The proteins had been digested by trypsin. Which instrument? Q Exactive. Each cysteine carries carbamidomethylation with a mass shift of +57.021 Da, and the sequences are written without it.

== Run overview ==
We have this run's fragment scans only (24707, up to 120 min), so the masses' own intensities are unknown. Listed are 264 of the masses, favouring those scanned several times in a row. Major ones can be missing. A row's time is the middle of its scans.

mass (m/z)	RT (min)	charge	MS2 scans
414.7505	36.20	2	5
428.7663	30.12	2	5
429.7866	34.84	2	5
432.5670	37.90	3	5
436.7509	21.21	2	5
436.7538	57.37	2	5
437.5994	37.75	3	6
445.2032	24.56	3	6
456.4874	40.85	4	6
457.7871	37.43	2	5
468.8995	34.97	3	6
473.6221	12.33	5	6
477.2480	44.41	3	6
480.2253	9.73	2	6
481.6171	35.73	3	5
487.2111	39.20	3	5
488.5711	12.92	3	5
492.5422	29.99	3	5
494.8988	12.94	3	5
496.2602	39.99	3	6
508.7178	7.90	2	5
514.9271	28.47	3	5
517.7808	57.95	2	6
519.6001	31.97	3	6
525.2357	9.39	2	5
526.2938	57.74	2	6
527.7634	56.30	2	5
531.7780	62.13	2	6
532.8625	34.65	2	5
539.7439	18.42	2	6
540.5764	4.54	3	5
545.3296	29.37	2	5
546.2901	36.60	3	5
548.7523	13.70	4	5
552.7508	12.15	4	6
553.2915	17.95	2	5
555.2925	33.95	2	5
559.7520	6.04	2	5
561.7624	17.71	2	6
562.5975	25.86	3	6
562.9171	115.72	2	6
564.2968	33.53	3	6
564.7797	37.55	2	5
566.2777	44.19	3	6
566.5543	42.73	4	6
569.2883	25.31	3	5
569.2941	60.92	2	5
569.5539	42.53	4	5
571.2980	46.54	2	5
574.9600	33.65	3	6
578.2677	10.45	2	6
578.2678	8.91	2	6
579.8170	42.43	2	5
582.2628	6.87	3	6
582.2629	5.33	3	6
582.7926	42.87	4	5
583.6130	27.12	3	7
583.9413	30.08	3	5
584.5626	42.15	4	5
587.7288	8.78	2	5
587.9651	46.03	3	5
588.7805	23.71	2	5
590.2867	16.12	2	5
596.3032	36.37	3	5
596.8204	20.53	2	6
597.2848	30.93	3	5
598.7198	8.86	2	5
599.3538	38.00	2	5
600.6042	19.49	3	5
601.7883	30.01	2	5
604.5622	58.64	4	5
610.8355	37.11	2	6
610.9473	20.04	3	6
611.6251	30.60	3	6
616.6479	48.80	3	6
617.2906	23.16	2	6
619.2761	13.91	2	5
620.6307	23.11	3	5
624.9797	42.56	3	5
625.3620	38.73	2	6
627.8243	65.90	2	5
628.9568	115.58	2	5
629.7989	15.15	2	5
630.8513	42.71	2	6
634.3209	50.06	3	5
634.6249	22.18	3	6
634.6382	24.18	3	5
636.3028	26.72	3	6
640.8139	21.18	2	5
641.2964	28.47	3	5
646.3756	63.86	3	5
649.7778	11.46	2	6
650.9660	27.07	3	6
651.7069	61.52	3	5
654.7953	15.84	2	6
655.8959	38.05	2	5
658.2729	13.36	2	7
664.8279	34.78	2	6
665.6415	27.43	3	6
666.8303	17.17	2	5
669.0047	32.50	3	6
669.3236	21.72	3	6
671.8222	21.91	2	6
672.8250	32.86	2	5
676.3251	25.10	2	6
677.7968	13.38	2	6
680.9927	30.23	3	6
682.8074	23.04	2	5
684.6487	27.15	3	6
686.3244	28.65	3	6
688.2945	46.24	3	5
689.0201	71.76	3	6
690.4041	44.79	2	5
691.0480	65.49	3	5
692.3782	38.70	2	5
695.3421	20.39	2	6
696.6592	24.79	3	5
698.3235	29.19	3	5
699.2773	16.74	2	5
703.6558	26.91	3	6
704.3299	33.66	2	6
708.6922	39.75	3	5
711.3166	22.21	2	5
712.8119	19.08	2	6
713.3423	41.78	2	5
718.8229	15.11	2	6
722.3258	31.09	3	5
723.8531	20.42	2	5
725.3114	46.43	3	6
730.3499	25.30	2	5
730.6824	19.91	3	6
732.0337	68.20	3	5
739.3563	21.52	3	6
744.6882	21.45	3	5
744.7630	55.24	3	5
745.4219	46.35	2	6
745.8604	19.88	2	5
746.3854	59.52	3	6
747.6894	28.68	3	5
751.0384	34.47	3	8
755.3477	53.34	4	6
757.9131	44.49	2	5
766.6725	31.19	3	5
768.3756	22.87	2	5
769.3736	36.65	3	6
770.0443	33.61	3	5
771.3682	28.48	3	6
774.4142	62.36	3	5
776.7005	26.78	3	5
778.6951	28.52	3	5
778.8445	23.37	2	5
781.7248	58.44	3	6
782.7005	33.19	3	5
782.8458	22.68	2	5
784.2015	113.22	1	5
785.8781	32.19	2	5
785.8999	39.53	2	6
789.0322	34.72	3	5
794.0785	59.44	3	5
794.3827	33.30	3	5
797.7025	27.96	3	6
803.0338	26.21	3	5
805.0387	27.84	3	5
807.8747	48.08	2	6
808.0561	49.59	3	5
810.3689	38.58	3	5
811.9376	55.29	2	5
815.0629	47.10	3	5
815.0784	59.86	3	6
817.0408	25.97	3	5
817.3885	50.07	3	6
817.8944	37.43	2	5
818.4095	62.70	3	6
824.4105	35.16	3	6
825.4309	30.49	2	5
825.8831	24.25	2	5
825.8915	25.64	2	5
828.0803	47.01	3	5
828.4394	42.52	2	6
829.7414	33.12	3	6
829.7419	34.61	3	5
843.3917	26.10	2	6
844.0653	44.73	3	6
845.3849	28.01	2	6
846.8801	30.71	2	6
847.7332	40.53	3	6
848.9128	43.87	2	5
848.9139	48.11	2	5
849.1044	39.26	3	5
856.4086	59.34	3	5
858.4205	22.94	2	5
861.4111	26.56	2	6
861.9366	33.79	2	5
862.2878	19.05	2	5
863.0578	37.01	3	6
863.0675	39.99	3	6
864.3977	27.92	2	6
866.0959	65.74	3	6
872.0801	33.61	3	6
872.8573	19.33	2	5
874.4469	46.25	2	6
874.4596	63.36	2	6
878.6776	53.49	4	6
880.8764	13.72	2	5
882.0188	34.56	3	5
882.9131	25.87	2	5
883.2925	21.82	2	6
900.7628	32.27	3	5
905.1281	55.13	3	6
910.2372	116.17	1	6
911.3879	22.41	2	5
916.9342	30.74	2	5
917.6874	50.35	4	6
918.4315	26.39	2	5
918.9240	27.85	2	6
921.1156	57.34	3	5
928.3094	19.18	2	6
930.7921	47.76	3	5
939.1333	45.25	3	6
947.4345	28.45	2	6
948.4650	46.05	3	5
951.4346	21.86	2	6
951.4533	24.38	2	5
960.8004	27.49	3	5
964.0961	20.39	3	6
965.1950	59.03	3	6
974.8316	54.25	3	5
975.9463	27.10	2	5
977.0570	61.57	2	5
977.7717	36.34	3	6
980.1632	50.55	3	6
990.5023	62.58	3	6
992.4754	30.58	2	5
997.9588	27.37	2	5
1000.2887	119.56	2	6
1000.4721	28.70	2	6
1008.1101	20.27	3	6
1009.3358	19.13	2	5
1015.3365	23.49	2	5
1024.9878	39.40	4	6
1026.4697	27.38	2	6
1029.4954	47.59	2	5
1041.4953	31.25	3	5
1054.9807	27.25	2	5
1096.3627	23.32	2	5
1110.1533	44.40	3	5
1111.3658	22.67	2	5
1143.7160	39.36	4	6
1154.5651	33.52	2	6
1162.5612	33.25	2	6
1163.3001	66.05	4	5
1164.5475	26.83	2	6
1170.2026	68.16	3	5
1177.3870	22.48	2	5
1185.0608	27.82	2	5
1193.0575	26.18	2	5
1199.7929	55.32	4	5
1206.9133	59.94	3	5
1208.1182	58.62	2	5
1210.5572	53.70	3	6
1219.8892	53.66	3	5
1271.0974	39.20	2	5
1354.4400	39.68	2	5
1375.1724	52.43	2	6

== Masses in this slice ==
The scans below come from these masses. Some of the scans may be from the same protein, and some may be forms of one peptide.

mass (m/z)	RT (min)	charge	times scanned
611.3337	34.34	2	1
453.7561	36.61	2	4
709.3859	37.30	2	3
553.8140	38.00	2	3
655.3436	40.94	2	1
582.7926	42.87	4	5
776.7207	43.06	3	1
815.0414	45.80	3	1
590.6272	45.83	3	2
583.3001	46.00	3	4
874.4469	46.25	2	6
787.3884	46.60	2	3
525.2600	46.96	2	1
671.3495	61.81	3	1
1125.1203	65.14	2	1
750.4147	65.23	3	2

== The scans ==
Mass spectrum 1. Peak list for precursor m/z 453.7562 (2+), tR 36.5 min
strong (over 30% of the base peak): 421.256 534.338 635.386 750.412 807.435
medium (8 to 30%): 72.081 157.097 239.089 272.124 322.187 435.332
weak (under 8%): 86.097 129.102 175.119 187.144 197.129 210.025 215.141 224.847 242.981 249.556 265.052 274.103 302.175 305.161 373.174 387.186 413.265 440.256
Ion assignments: 175.119 [y_1]; 322.187 [y_2]; 421.256 [y_3]; 534.338 [y_4]; 635.386 [y_5]; 750.412 [y_6]; 807.435 [y_7]; 157.097 [b_2]; 272.124 [b_3]; 373.174 [b_4]; 305.161 [y_2-NH3]; 129.102 [a_2]; 274.103 [int. GDT]; 387.186 [int. GDTL]; 72.081 [immonium V]; 86.097 [immonium L/I]
Best candidate: VGDTLVFR (very high)

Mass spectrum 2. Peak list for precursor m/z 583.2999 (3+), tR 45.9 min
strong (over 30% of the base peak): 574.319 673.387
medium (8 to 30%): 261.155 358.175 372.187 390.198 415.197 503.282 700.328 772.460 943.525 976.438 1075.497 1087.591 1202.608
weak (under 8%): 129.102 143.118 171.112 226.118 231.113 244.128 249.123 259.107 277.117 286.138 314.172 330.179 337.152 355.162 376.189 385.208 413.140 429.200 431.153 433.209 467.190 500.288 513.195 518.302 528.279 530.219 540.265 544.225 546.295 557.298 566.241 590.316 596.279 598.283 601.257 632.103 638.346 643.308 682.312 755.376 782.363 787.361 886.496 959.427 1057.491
Ion assignments: 261.155 [y_2]; 390.198 [y_3]; 503.282 [y_4]; 574.319 [y_5]; 673.387 [y_6]; 772.460 [y_7]; 886.496 [y_8]; 943.525 [y_9]; 1087.591 [y_11]; 1202.608 [y_12]; 277.117 [b_2]; 376.189 [b_3]; 433.209 [b_4]; 546.295 [b_5]; 976.438 [b_10]; 1075.497 [b_11]; 129.102 [y_1-H2O]; 244.128 [y_2-NH3]; 372.187 [y_3-H2O]; 557.298 [y_5-NH3]; 259.107 [b_2-H2O]; 358.175 [b_3-H2O]; 415.197 [b_4-H2O]; 528.279 [b_5-H2O]; 643.308 [b_6-H2O]; 700.328 [b_7-H2O]; 787.361 [b_8-H2O]; 959.427 [b_10-NH3]; 1057.491 [b_11-H2O]; 249.123 [a_2]; 143.118 [int. GI-CO]; 171.112 [int. GI]; 286.138 [int. GID]; 314.172 [int. ALE]; 385.208 [int. VGID]
Best candidate: EFVGIDGSGNVVALENK (very high)

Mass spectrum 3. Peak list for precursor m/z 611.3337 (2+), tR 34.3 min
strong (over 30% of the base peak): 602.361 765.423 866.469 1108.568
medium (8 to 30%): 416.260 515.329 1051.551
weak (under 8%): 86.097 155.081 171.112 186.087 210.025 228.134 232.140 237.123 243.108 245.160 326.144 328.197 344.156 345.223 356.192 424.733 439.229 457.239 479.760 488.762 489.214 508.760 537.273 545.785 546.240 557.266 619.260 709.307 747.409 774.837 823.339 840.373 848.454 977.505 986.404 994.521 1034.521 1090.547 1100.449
Ion assignments: 232.140 [y_2]; 345.223 [y_3]; 416.260 [y_4]; 515.329 [y_5]; 602.361 [y_6]; 765.423 [y_7]; 866.469 [y_8]; 994.521 [y_9]; 1051.551 [y_10]; 1108.568 [y_11]; 171.112 [b_2]; 228.134 [b_3]; 356.192 [b_4]; 457.239 [b_5]; 328.197 [y_3-NH3]; 747.409 [y_7-H2O]; 848.454 [y_8-H2O]; 424.733 [y_8-H2O++]; 977.505 [y_9-NH3]; 488.762 [y_9-H2O++]; 1034.521 [y_10-NH3]; 545.785 [y_11-H2O++]; 439.229 [b_5-H2O]; 186.087 [int. GQ]; 243.108 [int. GGQ]; 344.156 [int. GGQT]; 86.097 [immonium L/I]
Best candidate: LGGQTYSVALGR (very high)

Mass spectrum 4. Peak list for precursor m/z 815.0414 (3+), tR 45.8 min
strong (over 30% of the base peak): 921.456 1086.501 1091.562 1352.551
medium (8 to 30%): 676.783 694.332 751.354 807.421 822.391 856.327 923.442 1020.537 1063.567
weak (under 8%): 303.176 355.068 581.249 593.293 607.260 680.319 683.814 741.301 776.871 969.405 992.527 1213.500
Ion assignments: 303.176 [y_2]; 741.301 [y_5]; 856.327 [y_6]; 969.405 [y_7]; 1352.551 [y_11]; 676.783 [y_11++]; 581.249 [b_4]; 694.332 [b_5]; 807.421 [b_6]; 921.456 [b_7]; 1020.537 [b_8]; 1091.562 [b_9]; 923.442 [y_16-NH3++]; 992.527 [a_8]; 1063.567 [a_9]
Best candidate: RYCTILNVAPGDNLDCYDQR (very high)

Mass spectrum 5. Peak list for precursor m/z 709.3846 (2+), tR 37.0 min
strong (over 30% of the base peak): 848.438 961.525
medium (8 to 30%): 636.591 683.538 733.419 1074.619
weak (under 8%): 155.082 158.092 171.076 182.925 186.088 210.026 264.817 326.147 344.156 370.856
Ion assignments: 733.419 [y_7]; 848.438 [y_8]; 961.525 [y_9]; 1074.619 [y_10]; 186.088 [b_2]; 344.156 [b_4]; 326.147 [b_4-H2O]; 158.092 [a_2]
Best candidate: NAGTIIDSGTVITR (high)

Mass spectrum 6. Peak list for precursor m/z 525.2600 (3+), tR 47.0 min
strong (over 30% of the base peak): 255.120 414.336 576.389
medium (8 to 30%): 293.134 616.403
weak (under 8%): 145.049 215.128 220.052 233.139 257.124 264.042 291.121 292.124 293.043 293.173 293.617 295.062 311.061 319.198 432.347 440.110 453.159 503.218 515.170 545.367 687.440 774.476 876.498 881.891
Ion assignments: 319.198 [y_3]; 545.367 [y_5]; 616.403 [y_6]; 687.440 [y_7]; 774.476 [y_8]
Best candidate: GASCYFNSAAILTAK (high)

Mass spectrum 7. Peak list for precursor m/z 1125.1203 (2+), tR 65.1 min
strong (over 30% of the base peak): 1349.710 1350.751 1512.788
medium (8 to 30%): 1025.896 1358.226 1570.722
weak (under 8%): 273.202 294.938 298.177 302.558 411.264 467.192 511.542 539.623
Ion assignments: 1349.710 [y_12]; 1512.788 [y_13]; 298.177 [b_3]; 411.264 [b_4]
Best candidate: SPLLVNIYPYFAIANNQAIK (low)

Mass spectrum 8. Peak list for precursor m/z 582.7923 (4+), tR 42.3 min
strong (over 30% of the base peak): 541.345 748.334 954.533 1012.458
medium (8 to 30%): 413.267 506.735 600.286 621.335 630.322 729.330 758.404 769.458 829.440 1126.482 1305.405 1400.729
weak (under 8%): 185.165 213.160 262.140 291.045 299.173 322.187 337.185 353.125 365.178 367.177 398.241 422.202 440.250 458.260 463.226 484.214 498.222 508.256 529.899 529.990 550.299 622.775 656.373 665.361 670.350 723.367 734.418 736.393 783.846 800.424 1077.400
Ion assignments: 463.226 [y_4]; 600.286 [y_5]; 729.330 [y_6]; 1012.458 [y_8]; 506.735 [y_8++]; 1126.482 [y_9]; 748.334 [y_13++]; 783.846 [y_14++]; 213.160 [b_2]; 800.424 [b_15++]; 498.222 [y_8-NH3++]; 185.165 [a_2]; 322.187 [int. LHA]; 484.214 [int. PGSQN]
Best candidate: VIIDLHAAPGSQNPWEHSSNR (high)

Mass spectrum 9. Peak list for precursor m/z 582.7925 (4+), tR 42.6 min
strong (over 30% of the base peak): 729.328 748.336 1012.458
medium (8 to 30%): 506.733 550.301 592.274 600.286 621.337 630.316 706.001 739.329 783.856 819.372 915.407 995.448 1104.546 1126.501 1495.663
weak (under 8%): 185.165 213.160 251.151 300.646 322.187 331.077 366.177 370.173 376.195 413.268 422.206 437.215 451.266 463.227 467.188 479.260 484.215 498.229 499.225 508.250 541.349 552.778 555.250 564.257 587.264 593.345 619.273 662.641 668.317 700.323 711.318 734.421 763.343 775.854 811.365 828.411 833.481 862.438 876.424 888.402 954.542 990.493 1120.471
The same precursor as scan 8 and at about the same time. Shared peaks include scan 8's y_4, y_5, y_6, y_8, y_8++, y_9, y_13++ and y_14++.
Ion assignments: 376.195 [y_3]; 463.227 [y_4]; 600.286 [y_5]; 300.646 [y_5++]; 729.328 [y_6]; 915.407 [y_7]; 1012.458 [y_8]; 506.733 [y_8++]; 1126.501 [y_9]; 1495.663 [y_13]; 748.336 [y_13++]; 499.225 [y_13+++]; 783.856 [y_14++]; 819.372 [y_15++]; 592.274 [y_16+++]; 706.001 [y_19+++]; 213.160 [b_2]; 833.481 [b_8]; 711.318 [y_6-H2O]; 619.273 [y_10-NH3++]; 739.329 [y_13-H2O++]; 185.165 [a_2]; 251.151 [int. LH]; 322.187 [int. LHA]; 366.177 [int. DLH]; 370.173 [int. PGSQ]; 437.215 [int. DLHA]; 479.260 [int. IDLH]; 484.215 [int. PGSQN]
Best candidate: VIIDLHAAPGSQNPWEHSSNR (very high)

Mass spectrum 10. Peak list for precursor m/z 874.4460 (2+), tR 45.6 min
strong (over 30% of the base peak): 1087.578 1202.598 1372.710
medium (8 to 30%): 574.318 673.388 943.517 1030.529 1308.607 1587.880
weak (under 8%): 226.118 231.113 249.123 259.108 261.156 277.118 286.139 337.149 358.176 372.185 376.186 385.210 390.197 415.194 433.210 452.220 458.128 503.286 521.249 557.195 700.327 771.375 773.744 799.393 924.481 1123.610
The same neutral mass as scan 2, at another charge and at about the same time. Shared peaks include scan 2's y_2, y_3, y_4, y_5, y_6, y_9, y_11 and y_12.
Ion assignments: 261.156 [y_2]; 390.197 [y_3]; 503.286 [y_4]; 574.318 [y_5]; 673.388 [y_6]; 943.517 [y_9]; 1087.578 [y_11]; 1202.598 [y_12]; 1372.710 [y_14]; 277.118 [b_2]; 376.186 [b_3]; 433.210 [b_4]; 372.185 [y_3-H2O]; 259.108 [b_2-H2O]; 358.176 [b_3-H2O]; 415.194 [b_4-H2O]; 700.327 [b_7-H2O]; 249.123 [a_2]; 286.139 [int. GID]; 385.210 [int. VGID]
Best candidate: EFVGIDGSGNVVALENK (very high)

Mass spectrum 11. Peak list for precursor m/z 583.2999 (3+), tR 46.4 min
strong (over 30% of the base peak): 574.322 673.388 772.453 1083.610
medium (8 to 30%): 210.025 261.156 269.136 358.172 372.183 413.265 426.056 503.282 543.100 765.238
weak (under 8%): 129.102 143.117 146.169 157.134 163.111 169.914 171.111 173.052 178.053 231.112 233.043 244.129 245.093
The same precursor as scan 2. Shared peaks include that scan's y_2, y_4, y_5, y_6 and y_7.
Ion assignments: 261.156 [y_2]; 503.282 [y_4]; 574.322 [y_5]; 673.388 [y_6]; 772.453 [y_7]; 129.102 [y_1-H2O]; 244.129 [y_2-NH3]; 358.172 [b_3-H2O]; 143.117 [int. GI-CO]; 171.111 [int. GI]
Best candidate: EFVGIDGSGNVVALENK (high)

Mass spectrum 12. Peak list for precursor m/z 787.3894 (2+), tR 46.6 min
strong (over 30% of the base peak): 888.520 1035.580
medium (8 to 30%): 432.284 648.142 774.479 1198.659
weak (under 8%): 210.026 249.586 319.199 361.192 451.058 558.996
Ion assignments: 319.199 [y_3]; 432.284 [y_4]; 774.479 [y_8]; 888.520 [y_9]; 1035.580 [y_10]; 1198.659 [y_11]
Best candidate: GASCYFNSAAILTAK (high)

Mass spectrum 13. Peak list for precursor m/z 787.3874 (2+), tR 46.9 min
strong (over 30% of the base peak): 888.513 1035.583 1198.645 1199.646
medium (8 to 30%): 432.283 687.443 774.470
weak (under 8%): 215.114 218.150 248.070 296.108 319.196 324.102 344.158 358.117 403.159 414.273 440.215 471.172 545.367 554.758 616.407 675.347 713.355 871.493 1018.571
Same neutral mass as scan 6, at another charge and at about the same time. Shared peaks include that scan's y_3, y_5, y_6, y_7 and y_8.
Ion assignments: 218.150 [y_2]; 319.196 [y_3]; 432.283 [y_4]; 545.367 [y_5]; 616.407 [y_6]; 687.443 [y_7]; 774.470 [y_8]; 888.513 [y_9]; 1035.583 [y_10]; 1198.645 [y_11]; 414.273 [y_4-H2O]; 871.493 [y_9-NH3]; 1018.571 [y_10-NH3]; 358.117 [b_4-H2O]; 248.070 [int. SC]; 296.108 [int. CY-CO]; 324.102 [int. CY]; 344.158 [int. NSAA]; 471.172 [int. CYF]; 1199.646 [y_11 M+1]
Best candidate: GASCYFNSAAILTAK (very high)

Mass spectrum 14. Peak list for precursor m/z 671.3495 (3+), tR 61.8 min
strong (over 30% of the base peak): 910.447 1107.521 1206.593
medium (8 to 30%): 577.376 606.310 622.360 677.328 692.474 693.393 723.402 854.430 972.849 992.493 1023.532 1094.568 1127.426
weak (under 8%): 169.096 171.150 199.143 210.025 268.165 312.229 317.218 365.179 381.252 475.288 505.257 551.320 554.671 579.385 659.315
Ion assignments: 317.218 [y_3]; 551.320 [y_5]; 622.360 [y_6]; 693.393 [y_7]; 910.447 [y_9]; 1023.532 [y_10]; 1094.568 [y_11]; 677.328 [b_6]; 659.315 [b_6-H2O]
Best candidate: QSFVTNLQALGCAASFGLK (high)
Looks chimeric with: VVLPAVLLVDGDTITTDAAK/3 at m/z 671.05, with 199.143 [b_2]; 312.229 [b_3]; 579.385 [b_6]; 606.310 [y_6]; 692.474 [b_7]; 992.493 [y_10]; 1107.521 [y_11]; 1206.593 [y_12]

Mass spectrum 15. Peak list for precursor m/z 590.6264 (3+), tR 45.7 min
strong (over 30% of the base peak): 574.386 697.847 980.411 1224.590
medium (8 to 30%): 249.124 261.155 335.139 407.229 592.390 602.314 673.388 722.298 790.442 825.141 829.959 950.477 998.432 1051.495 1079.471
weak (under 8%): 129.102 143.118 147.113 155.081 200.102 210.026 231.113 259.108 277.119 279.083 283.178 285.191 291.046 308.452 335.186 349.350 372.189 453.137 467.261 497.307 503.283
Against scan 2, this peptide measures about 21.98 Da heavier. Recurring here: that scan's b_2, y_2, y_4 and y_6. Shifted by that mass: that scan's y_12 to 1224.590.
Ion assignments: 147.113 [y_1]; 261.155 [y_2]; 503.283 [y_4]; 673.388 [y_6]; 1224.590 [y_12]; 697.847 [y_14++]; 277.119 [b_2]; 129.102 [y_1-H2O]; 372.189 [y_3-H2O]; 259.108 [b_2-H2O]; 980.411 [b_10-H2O]; 1079.471 [b_11-H2O]; 249.124 [a_2]
Best candidate: EFVGIDGSGNVVALENK with a sodium ion in place of a proton (+21.982 Da); the site is not settled (high)

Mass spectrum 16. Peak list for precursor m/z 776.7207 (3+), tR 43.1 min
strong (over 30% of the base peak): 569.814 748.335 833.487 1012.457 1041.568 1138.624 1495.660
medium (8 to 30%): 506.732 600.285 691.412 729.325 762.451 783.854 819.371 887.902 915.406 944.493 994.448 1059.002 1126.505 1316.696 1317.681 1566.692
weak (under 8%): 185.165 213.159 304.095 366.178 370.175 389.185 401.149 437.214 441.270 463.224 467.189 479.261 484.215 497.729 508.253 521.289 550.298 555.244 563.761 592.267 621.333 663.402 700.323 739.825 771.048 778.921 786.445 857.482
The same neutral mass as scan 8, at another charge. The peaks in common include scan 8's y_4, y_5, y_6, y_8, y_8++, y_9, y_13++ and y_14++.
Ion assignments: 463.224 [y_4]; 600.285 [y_5]; 729.325 [y_6]; 915.406 [y_7]; 1012.457 [y_8]; 506.732 [y_8++]; 1126.505 [y_9]; 1495.660 [y_13]; 748.335 [y_13++]; 1566.692 [y_14]; 783.854 [y_14++]; 819.371 [y_15++]; 887.902 [y_16++]; 213.159 [b_2]; 441.270 [b_4]; 691.412 [b_6]; 762.451 [b_7]; 833.487 [b_8]; 1316.696 [b_13]; 994.448 [y_8-H2O]; 497.729 [y_8-H2O++]; 555.244 [y_9-NH3++]; 739.825 [y_13-NH3++]; 185.165 [a_2]; 771.048 [precursor-NH3+++]; 366.178 [int. DLH]; 437.214 [int. DLHA]; 479.261 [int. IDLH]; 484.215 [int. PGSQN]
Best candidate: VIIDLHAAPGSQNPWEHSSNR (very high)

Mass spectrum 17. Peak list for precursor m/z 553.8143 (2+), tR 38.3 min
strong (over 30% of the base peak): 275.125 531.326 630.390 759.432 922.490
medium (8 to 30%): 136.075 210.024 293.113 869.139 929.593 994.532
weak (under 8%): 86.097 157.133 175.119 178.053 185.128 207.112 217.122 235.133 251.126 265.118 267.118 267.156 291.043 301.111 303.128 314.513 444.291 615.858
Ion assignments: 175.119 [y_1]; 444.291 [y_4]; 531.326 [y_5]; 630.390 [y_6]; 759.432 [y_7]; 922.490 [y_8]; 185.128 [b_2]; 157.133 [a_2]; 265.118 [int. YE-CO]; 293.113 [int. YE]; 86.097 [immonium L/I]; 136.075 [immonium Y]
Best candidate: LAYEVSAVVR (very high)

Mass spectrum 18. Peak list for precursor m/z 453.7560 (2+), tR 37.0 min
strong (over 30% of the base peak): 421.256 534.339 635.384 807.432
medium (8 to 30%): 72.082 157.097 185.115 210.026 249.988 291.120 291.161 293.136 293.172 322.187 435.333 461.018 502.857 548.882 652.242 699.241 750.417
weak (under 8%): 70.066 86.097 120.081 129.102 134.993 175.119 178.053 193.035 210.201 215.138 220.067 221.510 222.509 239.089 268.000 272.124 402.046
Same precursor as scan 1. The peaks in common include scan 1's b_3, y_1, y_2, y_3, y_4, y_5, y_6 and y_7.
Ion assignments: 175.119 [y_1]; 322.187 [y_2]; 421.256 [y_3]; 534.339 [y_4]; 635.384 [y_5]; 750.417 [y_6]; 807.432 [y_7]; 157.097 [b_2]; 272.124 [b_3]; 129.102 [a_2]; 215.138 [int. TL]; 72.082 [immonium V]; 86.097 [immonium L/I]; 120.081 [immonium F]
Best candidate: VGDTLVFR (very high)

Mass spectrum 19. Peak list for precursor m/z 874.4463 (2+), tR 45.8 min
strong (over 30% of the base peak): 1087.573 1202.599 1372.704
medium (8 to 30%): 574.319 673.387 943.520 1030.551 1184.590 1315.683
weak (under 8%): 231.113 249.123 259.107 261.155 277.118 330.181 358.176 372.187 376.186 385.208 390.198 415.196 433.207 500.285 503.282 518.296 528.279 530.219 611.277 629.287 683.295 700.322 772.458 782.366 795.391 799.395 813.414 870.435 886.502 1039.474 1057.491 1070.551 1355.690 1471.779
Same neutral mass as scan 2, in a different charge state and at about the same time. The peaks in common include scan 2's y_4, y_5, y_6, y_7, y_8, y_9, y_11 and y_12.
Ion assignments: 261.155 [y_2]; 390.198 [y_3]; 503.282 [y_4]; 574.319 [y_5]; 673.387 [y_6]; 772.458 [y_7]; 886.502 [y_8]; 943.520 [y_9]; 1030.551 [y_10]; 1087.573 [y_11]; 1202.599 [y_12]; 1315.683 [y_13]; 1372.704 [y_14]; 1471.779 [y_15]; 277.118 [b_2]; 376.186 [b_3]; 433.207 [b_4]; 372.187 [y_3-H2O]; 1070.551 [y_11-NH3]; 1184.590 [y_12-H2O]; 1355.690 [y_14-NH3]; 259.107 [b_2-H2O]; 358.176 [b_3-H2O]; 415.196 [b_4-H2O]; 528.279 [b_5-H2O]; 700.322 [b_7-H2O]; 1057.491 [b_11-H2O]; 249.123 [a_2]; 385.208 [int. VGID]
Best candidate: EFVGIDGSGNVVALENK (very high)

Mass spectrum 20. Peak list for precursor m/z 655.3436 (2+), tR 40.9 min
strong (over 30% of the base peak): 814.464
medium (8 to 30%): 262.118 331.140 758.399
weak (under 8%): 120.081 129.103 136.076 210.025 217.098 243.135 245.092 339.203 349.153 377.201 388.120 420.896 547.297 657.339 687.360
Ion assignments: 377.201 [y_3]; 814.464 [y_8]; 262.118 [b_2]; 349.153 [b_3]; 129.103 [y_1-H2O]; 245.092 [b_2-NH3]; 331.140 [b_3-H2O]; 339.203 [int. PAAV]; 120.081 [immonium F]
Best candidate: FNSFPAAVVTEK (high)

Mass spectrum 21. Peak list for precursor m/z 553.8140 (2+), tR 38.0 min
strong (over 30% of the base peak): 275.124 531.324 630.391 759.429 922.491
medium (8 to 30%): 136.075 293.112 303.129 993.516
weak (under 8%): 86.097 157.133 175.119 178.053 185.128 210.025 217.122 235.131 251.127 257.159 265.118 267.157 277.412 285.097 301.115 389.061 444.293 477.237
Same precursor as scan 17 and at about the same time. Recurring here: that scan's b_2, y_1, y_4, y_5, y_6, y_7 and y_8.
Ion assignments: 175.119 [y_1]; 444.293 [y_4]; 531.324 [y_5]; 630.391 [y_6]; 759.429 [y_7]; 922.491 [y_8]; 185.128 [b_2]; 477.237 [b_4]; 257.159 [y_2-NH3]; 157.133 [a_2]; 265.118 [int. YE-CO]; 293.112 [int. YE]; 86.097 [immonium L/I]; 136.075 [immonium Y]
Best candidate: LAYEVSAVVR (very high)

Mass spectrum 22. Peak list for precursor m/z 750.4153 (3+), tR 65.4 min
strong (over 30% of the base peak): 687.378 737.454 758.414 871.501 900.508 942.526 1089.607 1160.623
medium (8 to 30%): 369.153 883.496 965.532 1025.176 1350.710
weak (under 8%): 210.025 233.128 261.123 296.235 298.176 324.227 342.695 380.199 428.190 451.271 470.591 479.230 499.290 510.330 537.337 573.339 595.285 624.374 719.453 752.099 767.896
Ion assignments: 573.339 [y_5]; 687.378 [y_6]; 758.414 [y_7]; 871.501 [y_8]; 942.526 [y_9]; 1089.607 [y_10]; 298.176 [b_3]; 510.330 [b_5]; 624.374 [b_6]; 737.454 [b_7]; 900.508 [b_8]; 1160.623 [b_10]; 719.453 [b_7-H2O]; 883.496 [b_8-NH3]; 233.128 [int. YP-CO]; 261.123 [int. YP]; 324.227 [int. PLL]; 428.190 [int. ANNQ]; 479.230 [int. PYFA]; 537.337 [int. PLLVN]
Best candidate: SPLLVNIYPYFAIANNQAIK (very high)

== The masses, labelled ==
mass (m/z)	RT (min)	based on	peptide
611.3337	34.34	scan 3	LGGQTYSVALGR
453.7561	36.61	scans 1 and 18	VGDTLVFR
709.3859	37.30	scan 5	NAGTIIDSGTVITR
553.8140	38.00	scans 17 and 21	LAYEVSAVVR
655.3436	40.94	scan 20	FNSFPAAVVTEK
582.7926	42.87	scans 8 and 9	VIIDLHAAPGSQNPWEHSSNR
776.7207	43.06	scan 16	VIIDLHAAPGSQNPWEHSSNR
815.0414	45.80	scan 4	RYCTILNVAPGDNLDCYDQR
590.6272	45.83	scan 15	EFVGIDGSGNVVALENK, carrying a sodium ion in place of a proton (+21.982 Da) at an undetermined site
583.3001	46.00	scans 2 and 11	EFVGIDGSGNVVALENK
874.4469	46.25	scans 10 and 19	EFVGIDGSGNVVALENK
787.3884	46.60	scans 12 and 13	GASCYFNSAAILTAK
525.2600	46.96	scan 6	GASCYFNSAAILTAK
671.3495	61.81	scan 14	QSFVTNLQALGCAASFGLK
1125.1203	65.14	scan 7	SPLLVNIYPYFAIANNQAIK (uncertain)
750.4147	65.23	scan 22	SPLLVNIYPYFAIANNQAIK